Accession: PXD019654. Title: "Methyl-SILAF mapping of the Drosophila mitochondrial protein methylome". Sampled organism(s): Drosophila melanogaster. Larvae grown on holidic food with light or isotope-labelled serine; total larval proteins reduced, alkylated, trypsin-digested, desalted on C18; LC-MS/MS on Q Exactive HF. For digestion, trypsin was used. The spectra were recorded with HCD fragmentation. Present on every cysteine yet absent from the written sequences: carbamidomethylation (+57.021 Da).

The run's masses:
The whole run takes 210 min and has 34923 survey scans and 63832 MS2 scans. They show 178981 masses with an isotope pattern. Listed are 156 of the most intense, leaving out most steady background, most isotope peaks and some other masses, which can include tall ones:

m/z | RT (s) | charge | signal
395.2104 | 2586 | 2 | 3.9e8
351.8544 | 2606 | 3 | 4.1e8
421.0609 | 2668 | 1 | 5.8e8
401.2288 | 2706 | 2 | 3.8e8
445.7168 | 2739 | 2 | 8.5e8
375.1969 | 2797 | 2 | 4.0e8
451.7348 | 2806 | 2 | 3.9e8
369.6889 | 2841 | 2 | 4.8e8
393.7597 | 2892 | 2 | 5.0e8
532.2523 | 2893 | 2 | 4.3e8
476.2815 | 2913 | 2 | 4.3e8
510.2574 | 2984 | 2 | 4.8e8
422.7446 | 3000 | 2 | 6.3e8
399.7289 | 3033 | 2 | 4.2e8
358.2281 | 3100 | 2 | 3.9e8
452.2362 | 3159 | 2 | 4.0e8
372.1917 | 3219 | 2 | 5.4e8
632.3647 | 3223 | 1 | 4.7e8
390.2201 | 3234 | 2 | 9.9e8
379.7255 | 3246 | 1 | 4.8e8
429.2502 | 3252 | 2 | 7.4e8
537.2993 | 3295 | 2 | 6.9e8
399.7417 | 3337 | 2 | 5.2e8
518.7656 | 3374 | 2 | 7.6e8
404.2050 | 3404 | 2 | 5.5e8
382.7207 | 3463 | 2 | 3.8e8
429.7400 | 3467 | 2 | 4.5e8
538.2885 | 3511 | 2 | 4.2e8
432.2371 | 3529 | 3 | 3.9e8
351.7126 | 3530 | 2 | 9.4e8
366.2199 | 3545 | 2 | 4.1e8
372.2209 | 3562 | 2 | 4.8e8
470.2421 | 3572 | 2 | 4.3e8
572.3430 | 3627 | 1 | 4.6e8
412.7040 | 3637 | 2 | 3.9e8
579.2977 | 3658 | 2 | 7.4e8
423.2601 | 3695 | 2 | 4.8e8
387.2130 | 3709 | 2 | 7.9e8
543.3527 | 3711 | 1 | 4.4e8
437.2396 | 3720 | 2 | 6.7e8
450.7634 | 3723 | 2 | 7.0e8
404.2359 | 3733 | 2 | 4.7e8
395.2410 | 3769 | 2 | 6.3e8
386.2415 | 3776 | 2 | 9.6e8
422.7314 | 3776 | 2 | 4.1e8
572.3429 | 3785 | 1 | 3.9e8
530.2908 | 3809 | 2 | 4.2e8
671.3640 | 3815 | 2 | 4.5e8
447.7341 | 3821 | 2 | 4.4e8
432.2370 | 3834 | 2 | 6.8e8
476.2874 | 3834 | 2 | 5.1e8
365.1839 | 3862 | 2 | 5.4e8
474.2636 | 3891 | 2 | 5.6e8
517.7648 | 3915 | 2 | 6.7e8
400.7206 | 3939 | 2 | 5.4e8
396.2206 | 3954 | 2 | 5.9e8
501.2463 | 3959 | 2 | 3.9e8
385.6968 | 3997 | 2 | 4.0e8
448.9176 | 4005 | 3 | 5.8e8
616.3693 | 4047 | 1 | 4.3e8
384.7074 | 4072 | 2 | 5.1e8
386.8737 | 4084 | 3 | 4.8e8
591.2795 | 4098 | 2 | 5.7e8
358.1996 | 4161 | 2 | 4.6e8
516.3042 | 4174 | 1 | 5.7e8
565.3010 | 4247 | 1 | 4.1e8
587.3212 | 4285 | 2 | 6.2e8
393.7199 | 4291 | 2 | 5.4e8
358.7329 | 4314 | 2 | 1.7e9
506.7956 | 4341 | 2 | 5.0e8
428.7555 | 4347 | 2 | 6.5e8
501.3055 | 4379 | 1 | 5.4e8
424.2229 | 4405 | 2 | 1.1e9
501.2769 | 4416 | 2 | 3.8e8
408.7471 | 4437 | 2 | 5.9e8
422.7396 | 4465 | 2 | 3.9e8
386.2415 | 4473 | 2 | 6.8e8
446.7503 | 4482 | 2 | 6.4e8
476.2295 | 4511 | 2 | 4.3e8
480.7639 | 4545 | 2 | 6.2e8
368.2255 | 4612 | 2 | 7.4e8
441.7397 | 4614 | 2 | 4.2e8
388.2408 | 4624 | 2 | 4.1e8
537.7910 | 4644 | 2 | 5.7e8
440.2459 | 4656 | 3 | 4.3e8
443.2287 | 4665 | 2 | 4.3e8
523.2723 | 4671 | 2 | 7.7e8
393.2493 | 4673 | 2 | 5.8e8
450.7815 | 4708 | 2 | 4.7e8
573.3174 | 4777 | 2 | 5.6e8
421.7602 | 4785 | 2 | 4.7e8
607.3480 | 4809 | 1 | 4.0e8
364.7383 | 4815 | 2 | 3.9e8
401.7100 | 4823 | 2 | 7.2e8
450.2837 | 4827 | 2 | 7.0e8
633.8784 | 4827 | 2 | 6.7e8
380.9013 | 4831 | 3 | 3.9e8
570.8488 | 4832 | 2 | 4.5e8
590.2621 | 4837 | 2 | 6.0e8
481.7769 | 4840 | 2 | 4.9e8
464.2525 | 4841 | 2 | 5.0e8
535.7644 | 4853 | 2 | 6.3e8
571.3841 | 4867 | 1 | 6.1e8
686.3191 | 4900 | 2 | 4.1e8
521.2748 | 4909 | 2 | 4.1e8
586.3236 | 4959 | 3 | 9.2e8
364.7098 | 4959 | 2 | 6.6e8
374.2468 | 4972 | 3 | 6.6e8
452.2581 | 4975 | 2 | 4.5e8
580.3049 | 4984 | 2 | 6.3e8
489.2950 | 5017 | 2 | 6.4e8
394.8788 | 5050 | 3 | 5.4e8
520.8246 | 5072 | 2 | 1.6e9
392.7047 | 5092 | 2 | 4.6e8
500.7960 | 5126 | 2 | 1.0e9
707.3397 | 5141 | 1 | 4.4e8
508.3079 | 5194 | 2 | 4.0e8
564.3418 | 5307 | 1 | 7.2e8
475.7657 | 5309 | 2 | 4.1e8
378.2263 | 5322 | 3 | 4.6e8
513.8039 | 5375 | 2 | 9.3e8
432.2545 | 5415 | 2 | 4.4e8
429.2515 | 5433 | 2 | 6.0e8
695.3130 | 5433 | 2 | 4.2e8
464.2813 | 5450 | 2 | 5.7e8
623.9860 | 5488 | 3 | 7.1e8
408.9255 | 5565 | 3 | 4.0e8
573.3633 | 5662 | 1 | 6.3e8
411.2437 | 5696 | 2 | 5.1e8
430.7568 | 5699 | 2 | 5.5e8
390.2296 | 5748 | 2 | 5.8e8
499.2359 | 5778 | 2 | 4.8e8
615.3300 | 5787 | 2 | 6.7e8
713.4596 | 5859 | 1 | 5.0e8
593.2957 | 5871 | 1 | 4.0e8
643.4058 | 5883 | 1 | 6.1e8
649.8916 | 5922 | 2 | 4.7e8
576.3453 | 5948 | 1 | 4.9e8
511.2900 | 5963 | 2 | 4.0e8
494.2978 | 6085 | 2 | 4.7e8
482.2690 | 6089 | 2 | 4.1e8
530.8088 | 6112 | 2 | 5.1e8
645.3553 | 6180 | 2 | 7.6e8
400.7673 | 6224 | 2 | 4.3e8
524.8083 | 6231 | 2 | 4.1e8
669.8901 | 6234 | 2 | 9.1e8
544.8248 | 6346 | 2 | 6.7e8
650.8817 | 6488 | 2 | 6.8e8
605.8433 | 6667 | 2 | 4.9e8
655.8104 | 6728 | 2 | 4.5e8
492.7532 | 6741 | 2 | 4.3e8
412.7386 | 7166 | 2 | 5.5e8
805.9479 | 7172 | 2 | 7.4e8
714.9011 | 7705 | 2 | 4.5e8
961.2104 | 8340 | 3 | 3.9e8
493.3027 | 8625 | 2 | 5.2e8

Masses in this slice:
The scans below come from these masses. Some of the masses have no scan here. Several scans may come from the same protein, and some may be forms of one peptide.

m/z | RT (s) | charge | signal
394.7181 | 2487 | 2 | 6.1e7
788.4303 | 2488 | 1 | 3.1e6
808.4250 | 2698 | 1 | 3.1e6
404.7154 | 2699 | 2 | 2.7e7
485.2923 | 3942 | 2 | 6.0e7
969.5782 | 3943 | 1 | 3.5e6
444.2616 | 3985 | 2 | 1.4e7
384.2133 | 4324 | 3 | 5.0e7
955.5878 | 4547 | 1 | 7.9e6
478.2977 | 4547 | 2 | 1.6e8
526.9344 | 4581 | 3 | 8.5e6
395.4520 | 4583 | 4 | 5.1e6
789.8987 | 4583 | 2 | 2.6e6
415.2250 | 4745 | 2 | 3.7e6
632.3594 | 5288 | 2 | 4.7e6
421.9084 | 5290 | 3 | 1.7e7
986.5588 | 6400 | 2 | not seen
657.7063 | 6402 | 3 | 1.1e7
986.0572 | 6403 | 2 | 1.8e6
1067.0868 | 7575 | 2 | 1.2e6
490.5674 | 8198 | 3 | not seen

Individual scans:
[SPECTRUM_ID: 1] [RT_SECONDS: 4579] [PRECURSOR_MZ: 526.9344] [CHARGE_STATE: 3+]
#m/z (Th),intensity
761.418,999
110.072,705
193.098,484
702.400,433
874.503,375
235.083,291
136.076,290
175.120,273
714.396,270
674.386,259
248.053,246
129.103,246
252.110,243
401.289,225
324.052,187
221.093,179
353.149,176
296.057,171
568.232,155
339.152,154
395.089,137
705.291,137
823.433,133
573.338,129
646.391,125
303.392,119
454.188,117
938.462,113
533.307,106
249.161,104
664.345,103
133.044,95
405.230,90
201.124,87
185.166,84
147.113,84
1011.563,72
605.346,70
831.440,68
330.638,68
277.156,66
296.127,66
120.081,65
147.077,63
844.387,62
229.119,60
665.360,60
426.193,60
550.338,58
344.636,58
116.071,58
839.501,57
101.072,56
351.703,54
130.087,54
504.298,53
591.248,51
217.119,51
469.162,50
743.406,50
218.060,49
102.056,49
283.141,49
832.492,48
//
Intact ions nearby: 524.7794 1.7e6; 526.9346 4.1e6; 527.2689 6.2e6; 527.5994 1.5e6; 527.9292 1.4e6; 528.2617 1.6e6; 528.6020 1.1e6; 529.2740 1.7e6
Call: NHGCVHISTGDILR [near certain, 99%]
Source protein: GTP:AMP phosphotransferase, mitochondrial (Ak3, Q9VGU6)
Ion assignments:
| m/z | ion |
|---|---|
| 761.418 | y7 |
| 110.072 | Imm-H |
| 874.503 | y8 |
| 235.083 | b4(2+) |
| 175.120 | y1 |
| 674.386 | y6 |
| 252.110 | b2 |
| 401.289 | y3 |
| 353.149 | b6(2+) |
| 568.232 | b5 |
| 705.291 | b6 |
| 573.338 | y5 |
| 454.188 | internal HGCV |
| 664.345 | y12(2+) |
| 133.044 | Imm-C(cam) |
| 201.124 | internal IS |
| 1011.563 | y9 |
| 229.119 | internal DI |
| 344.636 | b6-NH3(2+) |
| 469.162 | b4 |
| 743.406 | y7-H2O |
| 218.060 | internal GC |

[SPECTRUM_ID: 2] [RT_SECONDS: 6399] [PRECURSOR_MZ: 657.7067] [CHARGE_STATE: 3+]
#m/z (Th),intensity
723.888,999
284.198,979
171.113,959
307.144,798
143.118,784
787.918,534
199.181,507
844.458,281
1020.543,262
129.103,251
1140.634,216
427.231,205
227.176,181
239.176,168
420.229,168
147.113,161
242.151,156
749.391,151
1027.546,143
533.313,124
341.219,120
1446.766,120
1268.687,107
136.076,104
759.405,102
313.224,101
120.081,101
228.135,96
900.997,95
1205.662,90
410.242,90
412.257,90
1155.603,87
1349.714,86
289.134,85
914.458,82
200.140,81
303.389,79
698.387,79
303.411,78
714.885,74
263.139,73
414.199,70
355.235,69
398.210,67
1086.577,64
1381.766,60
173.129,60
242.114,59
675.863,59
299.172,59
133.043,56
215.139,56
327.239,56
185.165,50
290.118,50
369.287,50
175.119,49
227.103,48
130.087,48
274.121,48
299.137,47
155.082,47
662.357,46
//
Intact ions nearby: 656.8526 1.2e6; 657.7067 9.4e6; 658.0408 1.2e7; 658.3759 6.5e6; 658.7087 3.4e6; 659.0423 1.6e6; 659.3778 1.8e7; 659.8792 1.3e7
Call: AVIIGAPGSGKGTISELICK [near certain, 99%]
Source protein: GTP:AMP phosphotransferase, mitochondrial (Ak3, Q9VGU6)
Ion assignments:
| m/z | ion |
|---|---|
| 723.888 | y14(2+) |
| 284.198 | b3 |
| 171.113 | b2 |
| 307.144 | y2 |
| 143.118 | a2 |
| 787.918 | y16(2+) |
| 199.181 | internal II-CO |
| 844.458 | y17(2+) |
| 1020.543 | y9 |
| 129.103 | y1-H2O |
| 427.231 | internal PGSGK |
| 227.176 | internal II |
| 420.229 | y3 |
| 147.113 | y1 |
| 242.151 | internal IGA |
| 749.391 | y6 |
| 533.313 | y4 |
| 1446.766 | y14 |
| 759.405 | y15(2+) |
| 900.997 | y18(2+) |
| 1205.662 | y11 |
| 1349.714 | y13 |
| 289.134 | y2-H2O |
| 714.885 | y14-H2O(2+) |
| 355.235 | internal IIGA |
| 242.114 | internal PGS |
| 133.043 | Imm-C(cam) |
| 215.139 | internal TI |
| 290.118 | y2-NH3 |
| 130.087 | y1-NH3 |
| 274.121 | internal IC |
| 299.137 | internal PGSG |
| 155.082 | internal PG |
| 662.357 | y5 |

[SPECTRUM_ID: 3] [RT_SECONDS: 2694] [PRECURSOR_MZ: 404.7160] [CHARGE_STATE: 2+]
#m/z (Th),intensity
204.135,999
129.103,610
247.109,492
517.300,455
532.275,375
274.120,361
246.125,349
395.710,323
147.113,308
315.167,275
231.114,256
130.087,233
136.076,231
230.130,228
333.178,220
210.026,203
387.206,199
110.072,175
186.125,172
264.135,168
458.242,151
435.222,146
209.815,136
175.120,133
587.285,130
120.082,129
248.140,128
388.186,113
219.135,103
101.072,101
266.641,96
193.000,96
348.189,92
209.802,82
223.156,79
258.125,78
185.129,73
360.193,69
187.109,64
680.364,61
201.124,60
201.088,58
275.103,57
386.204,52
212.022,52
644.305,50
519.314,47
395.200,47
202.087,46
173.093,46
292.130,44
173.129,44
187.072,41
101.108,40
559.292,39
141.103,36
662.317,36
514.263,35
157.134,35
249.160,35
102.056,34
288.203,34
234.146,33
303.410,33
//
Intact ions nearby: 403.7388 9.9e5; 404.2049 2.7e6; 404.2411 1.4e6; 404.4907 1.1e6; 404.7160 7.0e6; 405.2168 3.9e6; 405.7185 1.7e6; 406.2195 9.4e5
Call: QYIAEGK [near certain, 98%]
Source protein: GTP:AMP phosphotransferase, mitochondrial (Ak3, Q9VGU6)
Ion assignments:
| m/z | ion |
|---|---|
| 204.135 | y2 |
| 129.103 | y1-H2O |
| 517.300 | y5 |
| 274.120 | b2-H2O |
| 395.710 | parent-H2O(2+) |
| 147.113 | y1 |
| 315.167 | y3-H2O |
| 130.087 | y1-NH3 |
| 136.076 | Imm-Y |
| 333.178 | y3 |
| 387.206 | b3-H2O |
| 186.125 | y2-H2O |
| 264.135 | a2 |
| 458.242 | b4-H2O |
| 587.285 | b5-H2O |
| 388.186 | b3-NH3 |
| 101.072 | a1 |
| 185.129 | internal IA |
| 187.109 | y2-NH3 |
| 680.364 | y6 |
| 201.088 | internal AE |
| 275.103 | b2-NH3 |
| 386.204 | y4-H2O |
| 644.305 | b6-H2O |
| 173.093 | internal AE-CO |
| 292.130 | b2 |
| 187.072 | internal EG |
| 101.108 | Imm-K |
| 662.317 | b6 |
| 157.134 | internal IA-CO |
| 102.056 | Imm-E |

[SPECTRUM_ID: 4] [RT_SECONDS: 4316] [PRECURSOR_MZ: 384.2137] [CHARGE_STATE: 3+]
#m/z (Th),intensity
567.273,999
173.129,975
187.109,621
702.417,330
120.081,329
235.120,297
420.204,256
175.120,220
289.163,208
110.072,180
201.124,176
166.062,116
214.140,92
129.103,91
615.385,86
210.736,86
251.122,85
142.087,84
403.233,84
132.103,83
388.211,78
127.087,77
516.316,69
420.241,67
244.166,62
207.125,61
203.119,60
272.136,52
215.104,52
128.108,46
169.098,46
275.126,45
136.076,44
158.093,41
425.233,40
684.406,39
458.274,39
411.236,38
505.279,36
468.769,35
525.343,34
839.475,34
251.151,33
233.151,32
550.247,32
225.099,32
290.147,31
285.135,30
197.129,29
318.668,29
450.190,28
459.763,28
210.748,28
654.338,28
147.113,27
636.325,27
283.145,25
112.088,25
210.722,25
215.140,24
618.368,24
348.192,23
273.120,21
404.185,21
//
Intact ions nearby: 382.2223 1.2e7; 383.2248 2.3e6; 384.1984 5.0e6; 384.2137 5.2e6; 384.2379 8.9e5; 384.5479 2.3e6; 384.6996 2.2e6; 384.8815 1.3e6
Call: DVPHSVIIDR [near certain, 99%]
Source protein: GTP:AMP phosphotransferase, mitochondrial (Ak3, Q9VGU6)
Ion assignments:
| m/z | ion |
|---|---|
| 187.109 | a2 |
| 702.417 | y6 |
| 175.120 | y1 |
| 110.072 | Imm-H |
| 615.385 | y5 |
| 403.233 | y3 |
| 516.316 | y4 |
| 420.241 | y7(2+) |
| 272.136 | y2-H2O |
| 215.104 | b2 |
| 158.093 | y1-NH3 |
| 684.406 | y6-H2O |
| 411.236 | y7-H2O(2+) |
| 468.769 | y8(2+) |
| 839.475 | y7 |
| 290.147 | y2 |
| 459.763 | y8-H2O(2+) |
| 112.088 | Imm-R-NH3 |
| 273.120 | y2-NH3 |

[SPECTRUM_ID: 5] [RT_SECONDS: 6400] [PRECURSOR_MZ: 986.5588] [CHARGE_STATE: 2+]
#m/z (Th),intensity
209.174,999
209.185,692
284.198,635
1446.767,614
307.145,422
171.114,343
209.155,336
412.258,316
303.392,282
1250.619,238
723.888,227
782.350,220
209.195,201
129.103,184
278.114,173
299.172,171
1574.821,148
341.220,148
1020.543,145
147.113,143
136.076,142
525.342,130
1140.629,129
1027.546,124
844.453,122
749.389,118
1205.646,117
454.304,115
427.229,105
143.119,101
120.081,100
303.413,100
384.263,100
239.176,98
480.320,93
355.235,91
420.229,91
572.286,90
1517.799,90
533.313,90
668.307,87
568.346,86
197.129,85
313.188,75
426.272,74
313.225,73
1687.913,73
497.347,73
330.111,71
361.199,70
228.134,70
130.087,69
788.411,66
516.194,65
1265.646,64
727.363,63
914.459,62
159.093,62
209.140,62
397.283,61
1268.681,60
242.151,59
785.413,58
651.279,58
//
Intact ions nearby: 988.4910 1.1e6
Call: AVIIGAPGSGKGTISELICK isolated at M+1 [near certain, 99%]
Source protein: GTP:AMP phosphotransferase, mitochondrial (Ak3, Q9VGU6)
Ion assignments:
| m/z | ion |
|---|---|
| 284.198 | b3 |
| 1446.767 | y14 |
| 307.145 | y2 |
| 171.114 | b2 |
| 723.888 | y14(2+) |
| 129.103 | y1-H2O |
| 1574.821 | y16 |
| 1020.543 | y9 |
| 147.113 | y1 |
| 525.342 | b6 |
| 844.453 | y17(2+) |
| 749.389 | y6 |
| 454.304 | b5 |
| 427.229 | internal PGSGK |
| 143.119 | a2 |
| 355.235 | internal IIGA |
| 420.229 | y3 |
| 1517.799 | y15 |
| 533.313 | y4 |
| 1687.913 | y17 |
| 497.347 | a6 |
| 130.087 | y1-NH3 |
| 397.283 | b4 |
| 242.151 | internal IGA |

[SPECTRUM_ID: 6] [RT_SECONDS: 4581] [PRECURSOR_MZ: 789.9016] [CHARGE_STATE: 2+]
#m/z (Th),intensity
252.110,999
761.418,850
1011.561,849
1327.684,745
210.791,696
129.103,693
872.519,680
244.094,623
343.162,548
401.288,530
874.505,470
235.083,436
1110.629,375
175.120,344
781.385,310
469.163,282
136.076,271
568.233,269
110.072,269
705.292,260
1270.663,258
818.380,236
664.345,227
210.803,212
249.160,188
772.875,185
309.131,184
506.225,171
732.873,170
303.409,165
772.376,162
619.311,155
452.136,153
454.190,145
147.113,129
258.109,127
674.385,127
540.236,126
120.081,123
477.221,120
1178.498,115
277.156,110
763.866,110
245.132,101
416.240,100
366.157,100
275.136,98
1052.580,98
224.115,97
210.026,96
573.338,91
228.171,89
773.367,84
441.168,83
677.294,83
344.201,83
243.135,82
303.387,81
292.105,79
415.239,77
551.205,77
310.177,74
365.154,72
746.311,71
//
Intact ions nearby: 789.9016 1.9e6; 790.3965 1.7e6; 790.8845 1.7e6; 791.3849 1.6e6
Same neutral mass as scan 1, in a different charge state and at about the same time. The peaks in common include scan 1's y1, y3, y5, y6, y7, y8, y9 and y12(2+).
Call: NHGCVHISTGDILR [very likely, 90%]
Source protein: GTP:AMP phosphotransferase, mitochondrial (Ak3, Q9VGU6)
Ion assignments:
| m/z | ion |
|---|---|
| 252.110 | b2 |
| 761.418 | y7 |
| 1011.561 | y9 |
| 1327.684 | y12 |
| 401.288 | y3 |
| 874.505 | y8 |
| 235.083 | b2-NH3 |
| 1110.629 | y10 |
| 175.120 | y1 |
| 781.385 | parent-NH3(2+) |
| 469.163 | b4 |
| 568.233 | b5 |
| 110.072 | Imm-H |
| 705.292 | b6 |
| 1270.663 | y11 |
| 818.380 | b7 |
| 664.345 | y12(2+) |
| 309.131 | b3 |
| 732.873 | y13(2+) |
| 452.136 | b4-NH3 |
| 454.190 | internal HGCV |
| 674.385 | y6 |
| 540.236 | a5 |
| 1178.498 | b11 |
| 224.115 | a2 |
| 573.338 | y5 |
| 441.168 | a4 |
| 677.294 | a6 |
| 292.105 | b3-NH3 |
| 551.205 | b5-NH3 |

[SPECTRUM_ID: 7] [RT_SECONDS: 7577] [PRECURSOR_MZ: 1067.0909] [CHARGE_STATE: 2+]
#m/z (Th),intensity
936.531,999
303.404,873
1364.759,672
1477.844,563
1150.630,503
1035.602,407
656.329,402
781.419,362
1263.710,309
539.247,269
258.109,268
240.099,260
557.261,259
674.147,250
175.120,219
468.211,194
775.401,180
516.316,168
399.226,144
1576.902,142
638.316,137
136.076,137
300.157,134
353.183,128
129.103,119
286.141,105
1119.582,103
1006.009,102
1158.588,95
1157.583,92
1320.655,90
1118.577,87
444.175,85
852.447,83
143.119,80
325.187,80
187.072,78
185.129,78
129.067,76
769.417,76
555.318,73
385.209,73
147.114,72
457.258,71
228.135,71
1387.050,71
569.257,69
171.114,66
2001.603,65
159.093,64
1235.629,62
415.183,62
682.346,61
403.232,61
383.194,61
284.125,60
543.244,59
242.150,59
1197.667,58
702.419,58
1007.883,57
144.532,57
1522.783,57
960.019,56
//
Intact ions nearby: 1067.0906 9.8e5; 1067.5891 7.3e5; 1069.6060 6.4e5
Relative to scan 4, this peptide measures about 982.55 Da heavier. The peaks in common include that scan's y1, y3, y4 and y6.
Call: EQIDAVITLDVPHSVIIDR [near certain, 99%]
Source protein: GTP:AMP phosphotransferase, mitochondrial (Ak3, Q9VGU6)
Ion assignments:
| m/z | ion |
|---|---|
| 936.531 | y8 |
| 1364.759 | y12 |
| 1477.844 | y13 |
| 1150.630 | y10 |
| 1035.602 | y9 |
| 656.329 | b6 |
| 1263.710 | y11 |
| 539.247 | b5-H2O |
| 258.109 | b2 |
| 240.099 | b2-H2O |
| 557.261 | b5 |
| 175.120 | y1 |
| 468.211 | b4-H2O |
| 516.316 | y4 |
| 399.226 | internal IDAV |
| 1576.902 | y14 |
| 638.316 | b6-H2O |
| 300.157 | internal IDA |
| 353.183 | b3-H2O |
| 286.141 | internal DAV |
| 852.447 | b8-H2O |
| 143.119 | internal AV-CO |
| 187.072 | internal DA |
| 769.417 | b7 |
| 171.114 | internal AV |
| 403.232 | y3 |
| 242.150 | internal QI |
| 702.419 | y6 |

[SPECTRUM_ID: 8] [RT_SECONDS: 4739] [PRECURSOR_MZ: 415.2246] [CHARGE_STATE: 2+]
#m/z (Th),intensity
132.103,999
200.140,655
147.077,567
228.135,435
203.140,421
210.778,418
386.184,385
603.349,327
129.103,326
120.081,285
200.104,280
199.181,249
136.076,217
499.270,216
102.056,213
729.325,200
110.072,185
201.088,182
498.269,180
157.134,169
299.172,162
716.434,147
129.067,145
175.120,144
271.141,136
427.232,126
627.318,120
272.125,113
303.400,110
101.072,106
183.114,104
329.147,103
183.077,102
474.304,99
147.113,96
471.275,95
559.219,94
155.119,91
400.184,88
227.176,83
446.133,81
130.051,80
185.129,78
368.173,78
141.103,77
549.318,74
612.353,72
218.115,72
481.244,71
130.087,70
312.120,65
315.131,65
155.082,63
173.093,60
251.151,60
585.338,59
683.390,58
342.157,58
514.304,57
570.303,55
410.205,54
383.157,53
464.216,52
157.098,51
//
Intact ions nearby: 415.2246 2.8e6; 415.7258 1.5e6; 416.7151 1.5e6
Call: NIAQAEAL [near certain, 99%]
Source protein: GTP:AMP phosphotransferase, mitochondrial (Ak3, Q9VGU6)
Ion assignments:
| m/z | ion |
|---|---|
| 132.103 | y1 |
| 200.140 | a2 |
| 228.135 | b2 |
| 203.140 | y2 |
| 102.056 | Imm-E |
| 498.269 | b5 |
| 299.172 | b3 |
| 271.141 | internal AQA |
| 427.232 | b4 |
| 627.318 | b6 |
| 272.125 | internal AEA |
| 101.072 | Imm-Q |
| 329.147 | internal QAE |
| 400.184 | internal AQAE |
| 185.129 | y2-H2O |
| 481.244 | b5-NH3 |
| 410.205 | b4-NH3 |

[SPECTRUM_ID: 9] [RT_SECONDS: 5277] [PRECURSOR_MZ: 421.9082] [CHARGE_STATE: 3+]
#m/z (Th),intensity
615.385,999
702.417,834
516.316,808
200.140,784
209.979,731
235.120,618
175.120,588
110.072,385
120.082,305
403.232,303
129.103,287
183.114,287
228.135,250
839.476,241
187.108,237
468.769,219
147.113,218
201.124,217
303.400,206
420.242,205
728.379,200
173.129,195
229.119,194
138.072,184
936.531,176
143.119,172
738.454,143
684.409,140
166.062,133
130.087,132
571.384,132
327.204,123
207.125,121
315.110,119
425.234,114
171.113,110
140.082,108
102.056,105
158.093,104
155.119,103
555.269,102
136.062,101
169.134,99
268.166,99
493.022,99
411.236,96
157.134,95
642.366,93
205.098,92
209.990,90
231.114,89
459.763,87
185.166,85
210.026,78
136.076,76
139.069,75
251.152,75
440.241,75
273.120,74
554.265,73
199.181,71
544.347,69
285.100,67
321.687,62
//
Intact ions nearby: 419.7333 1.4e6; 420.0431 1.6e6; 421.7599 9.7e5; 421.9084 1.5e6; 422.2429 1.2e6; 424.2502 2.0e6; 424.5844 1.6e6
Compared with scan 4, the neutral mass is about 113.08 Da heavier. Shared peaks include that scan's y1, y3, y4, y5, y6, y7, y7(2+) and y8(2+).
Call: LDVPHSVIIDR [near certain, 99%]
Source protein: GTP:AMP phosphotransferase, mitochondrial (Ak3, Q9VGU6)
Ion assignments:
| m/z | ion |
|---|---|
| 615.385 | y5 |
| 702.417 | y6 |
| 516.316 | y4 |
| 235.120 | internal PH |
| 175.120 | y1 |
| 110.072 | Imm-H |
| 403.232 | y3 |
| 839.476 | y7 |
| 187.108 | internal SV |
| 468.769 | y8(2+) |
| 201.124 | a2 |
| 420.242 | y7(2+) |
| 229.119 | b2 |
| 936.531 | y8 |
| 684.409 | y6-H2O |
| 207.125 | internal PH-CO |
| 158.093 | y1-NH3 |
| 411.236 | y7-H2O(2+) |
| 459.763 | y8-H2O(2+) |
| 273.120 | y2-NH3 |

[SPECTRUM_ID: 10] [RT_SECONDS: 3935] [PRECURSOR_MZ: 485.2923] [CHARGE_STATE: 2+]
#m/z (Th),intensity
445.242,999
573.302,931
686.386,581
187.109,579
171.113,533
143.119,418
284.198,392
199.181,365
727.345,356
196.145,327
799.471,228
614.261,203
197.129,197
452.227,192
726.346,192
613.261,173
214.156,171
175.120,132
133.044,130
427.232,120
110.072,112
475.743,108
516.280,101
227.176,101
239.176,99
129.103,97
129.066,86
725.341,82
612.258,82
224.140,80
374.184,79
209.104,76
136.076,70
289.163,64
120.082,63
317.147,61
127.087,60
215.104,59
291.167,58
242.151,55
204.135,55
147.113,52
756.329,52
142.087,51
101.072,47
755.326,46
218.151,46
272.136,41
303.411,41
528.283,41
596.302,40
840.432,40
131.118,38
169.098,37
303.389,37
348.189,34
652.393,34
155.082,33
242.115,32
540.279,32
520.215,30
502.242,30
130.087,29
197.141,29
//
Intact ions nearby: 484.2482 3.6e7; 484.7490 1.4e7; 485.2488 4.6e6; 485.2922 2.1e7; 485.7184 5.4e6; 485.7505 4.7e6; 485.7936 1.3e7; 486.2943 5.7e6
Compared with scan 2, the neutral mass is about 1001.53 Da lighter. The peaks in common include scan 2's b2, b3 and y1. Moved by the same mass: that scan's y11 to 204.135 (y2 here), y13 to 348.189 (y4 here), y14 to 445.242 (y5 here).
Call: AVIIGAPGSGK [near certain, 99%]
Source protein: GTP:AMP phosphotransferase, mitochondrial (Ak3, Q9VGU6)
Ion assignments:
| m/z | ion |
|---|---|
| 445.242 | y5 |
| 573.302 | y7 |
| 686.386 | y8 |
| 187.109 | y2-NH3 |
| 171.113 | b2 |
| 143.119 | a2 |
| 284.198 | b3 |
| 199.181 | internal II-CO |
| 799.471 | y9 |
| 427.232 | y5-H2O |
| 516.280 | y6 |
| 227.176 | internal II |
| 129.103 | y1-H2O |
| 129.066 | internal GA |
| 127.087 | internal PG-CO |
| 291.167 | y3 |
| 242.151 | internal IGA |
| 204.135 | y2 |
| 147.113 | y1 |
| 101.072 | internal GA-CO |
| 169.098 | internal AP |
| 348.189 | y4 |
| 155.082 | internal PG |
| 242.115 | internal PGS |
| 130.087 | y1-NH3 |

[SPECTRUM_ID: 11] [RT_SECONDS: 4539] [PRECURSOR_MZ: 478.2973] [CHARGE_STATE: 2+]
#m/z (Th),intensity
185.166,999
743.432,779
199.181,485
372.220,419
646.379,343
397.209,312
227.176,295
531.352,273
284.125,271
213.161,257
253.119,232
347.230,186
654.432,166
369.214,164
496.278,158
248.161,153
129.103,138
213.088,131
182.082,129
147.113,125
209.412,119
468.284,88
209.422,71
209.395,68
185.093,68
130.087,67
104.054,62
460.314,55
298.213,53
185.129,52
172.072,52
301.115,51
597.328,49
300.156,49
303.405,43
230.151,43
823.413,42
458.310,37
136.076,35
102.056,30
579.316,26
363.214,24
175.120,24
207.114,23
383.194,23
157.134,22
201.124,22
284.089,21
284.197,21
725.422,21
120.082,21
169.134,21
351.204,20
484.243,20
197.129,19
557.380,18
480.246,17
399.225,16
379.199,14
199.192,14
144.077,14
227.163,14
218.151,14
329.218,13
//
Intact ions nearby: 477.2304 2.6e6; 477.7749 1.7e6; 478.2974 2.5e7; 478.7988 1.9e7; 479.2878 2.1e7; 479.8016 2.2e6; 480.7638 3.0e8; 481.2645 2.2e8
Call: LVPDAIVTK [near certain, 99%]
Source protein: GTP:AMP phosphotransferase, mitochondrial (Ak3, Q9VGU6)
Ion assignments:
| m/z | ion |
|---|---|
| 185.166 | a2 |
| 743.432 | y7 |
| 372.220 | y7(2+) |
| 646.379 | y6 |
| 397.209 | internal PDAI |
| 531.352 | y5 |
| 284.125 | internal PDA |
| 213.161 | b2 |
| 347.230 | y3 |
| 496.278 | b5 |
| 248.161 | y2 |
| 129.103 | y1-H2O |
| 213.088 | internal PD |
| 147.113 | y1 |
| 468.284 | a5 |
| 185.093 | internal PD-CO |
| 130.087 | y1-NH3 |
| 460.314 | y4 |
| 185.129 | internal AI |
| 597.328 | internal PDAIVT |
| 300.156 | internal DAI |
| 230.151 | y2-H2O |
| 363.214 | y7-H2O(2+) |
| 383.194 | internal VPDA |
| 157.134 | internal AI-CO |
| 201.124 | internal VT |
| 284.197 | internal AIV |
| 725.422 | y7-H2O |
| 169.134 | internal VP-CO |
| 197.129 | internal VP |
| 399.225 | internal DAIV |
| 329.218 | y3-H2O |

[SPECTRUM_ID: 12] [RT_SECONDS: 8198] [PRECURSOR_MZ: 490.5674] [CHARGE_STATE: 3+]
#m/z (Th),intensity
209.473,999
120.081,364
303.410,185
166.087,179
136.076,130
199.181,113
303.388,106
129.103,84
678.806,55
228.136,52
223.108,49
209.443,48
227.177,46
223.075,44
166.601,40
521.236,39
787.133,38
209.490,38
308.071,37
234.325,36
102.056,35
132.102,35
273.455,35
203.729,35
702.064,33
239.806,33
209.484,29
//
Call: no confident match

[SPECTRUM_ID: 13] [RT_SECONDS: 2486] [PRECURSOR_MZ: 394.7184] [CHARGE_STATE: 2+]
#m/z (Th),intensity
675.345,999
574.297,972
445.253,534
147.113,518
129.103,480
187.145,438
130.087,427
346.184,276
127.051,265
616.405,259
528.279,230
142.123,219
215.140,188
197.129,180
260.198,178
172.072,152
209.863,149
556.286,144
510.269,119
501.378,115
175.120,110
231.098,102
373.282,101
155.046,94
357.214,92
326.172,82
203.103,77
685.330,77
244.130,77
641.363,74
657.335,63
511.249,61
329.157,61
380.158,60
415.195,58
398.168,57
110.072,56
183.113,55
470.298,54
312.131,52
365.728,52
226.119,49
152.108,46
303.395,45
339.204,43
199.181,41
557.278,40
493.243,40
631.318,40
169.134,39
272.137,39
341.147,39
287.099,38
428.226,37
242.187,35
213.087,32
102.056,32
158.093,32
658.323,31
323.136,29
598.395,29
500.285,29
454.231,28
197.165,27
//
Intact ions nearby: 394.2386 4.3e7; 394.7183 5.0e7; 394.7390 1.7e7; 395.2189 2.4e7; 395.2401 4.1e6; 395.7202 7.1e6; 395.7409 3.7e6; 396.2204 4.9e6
Call: ITEVGNR [near certain, 99%]
Source protein: GTP:AMP phosphotransferase, mitochondrial (Ak3, Q9VGU6)
Ion assignments:
| m/z | ion |
|---|---|
| 675.345 | y6 |
| 574.297 | y5 |
| 445.253 | y4 |
| 187.145 | a2 |
| 346.184 | y3 |
| 215.140 | b2 |
| 197.129 | b2-H2O |
| 172.072 | internal GN |
| 556.286 | y5-H2O |
| 175.120 | y1 |
| 231.098 | internal TE |
| 326.172 | b3-H2O |
| 203.103 | internal TE-CO |
| 657.335 | y6-H2O |
| 329.157 | y3-NH3 |
| 272.137 | y2-NH3 |
| 428.226 | y4-NH3 |
| 213.087 | internal TE-H2O |
| 102.056 | Imm-E |
| 158.093 | y1-NH3 |
| 658.323 | y6-NH3 |

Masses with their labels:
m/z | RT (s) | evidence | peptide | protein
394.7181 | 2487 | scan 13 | ITEVGNR | Ak3
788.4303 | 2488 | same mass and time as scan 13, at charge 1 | ITEVGNR | Ak3
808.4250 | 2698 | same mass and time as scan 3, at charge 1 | QYIAEGK | Ak3
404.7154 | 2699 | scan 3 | QYIAEGK | Ak3
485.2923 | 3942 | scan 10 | AVIIGAPGSGK | Ak3
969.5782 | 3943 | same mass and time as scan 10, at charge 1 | AVIIGAPGSGK | Ak3
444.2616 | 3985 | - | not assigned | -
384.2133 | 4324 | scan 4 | DVPHSVIIDR | Ak3
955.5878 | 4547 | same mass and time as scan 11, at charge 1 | LVPDAIVTK | Ak3
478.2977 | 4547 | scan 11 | LVPDAIVTK | Ak3
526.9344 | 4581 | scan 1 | NHGCVHISTGDILR | Ak3
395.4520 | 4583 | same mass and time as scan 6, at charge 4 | NHGCVHISTGDILR | Ak3
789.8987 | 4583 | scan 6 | NHGCVHISTGDILR | Ak3
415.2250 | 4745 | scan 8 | NIAQAEAL | Ak3
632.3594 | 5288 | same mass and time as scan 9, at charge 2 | LDVPHSVIIDR | Ak3
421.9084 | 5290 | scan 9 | LDVPHSVIIDR | Ak3
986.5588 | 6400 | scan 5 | AVIIGAPGSGKGTISELICK isolated at M+1 | Ak3
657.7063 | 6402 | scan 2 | AVIIGAPGSGKGTISELICK | Ak3
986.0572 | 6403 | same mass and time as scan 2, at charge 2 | AVIIGAPGSGKGTISELICK | Ak3
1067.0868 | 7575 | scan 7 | EQIDAVITLDVPHSVIIDR | Ak3
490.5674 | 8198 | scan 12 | not assigned | -

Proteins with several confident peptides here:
- Scans 1, 2, 3, 4, 5, 6, 7, 8, 9, 10, 11 and 13: 10 peptides of GTP:AMP phosphotransferase, mitochondrial (Ak3, Q9VGU6). These scans cover residues 8-41, 56-71, 77-83, 93-100 and 104-122 of its 216 residues.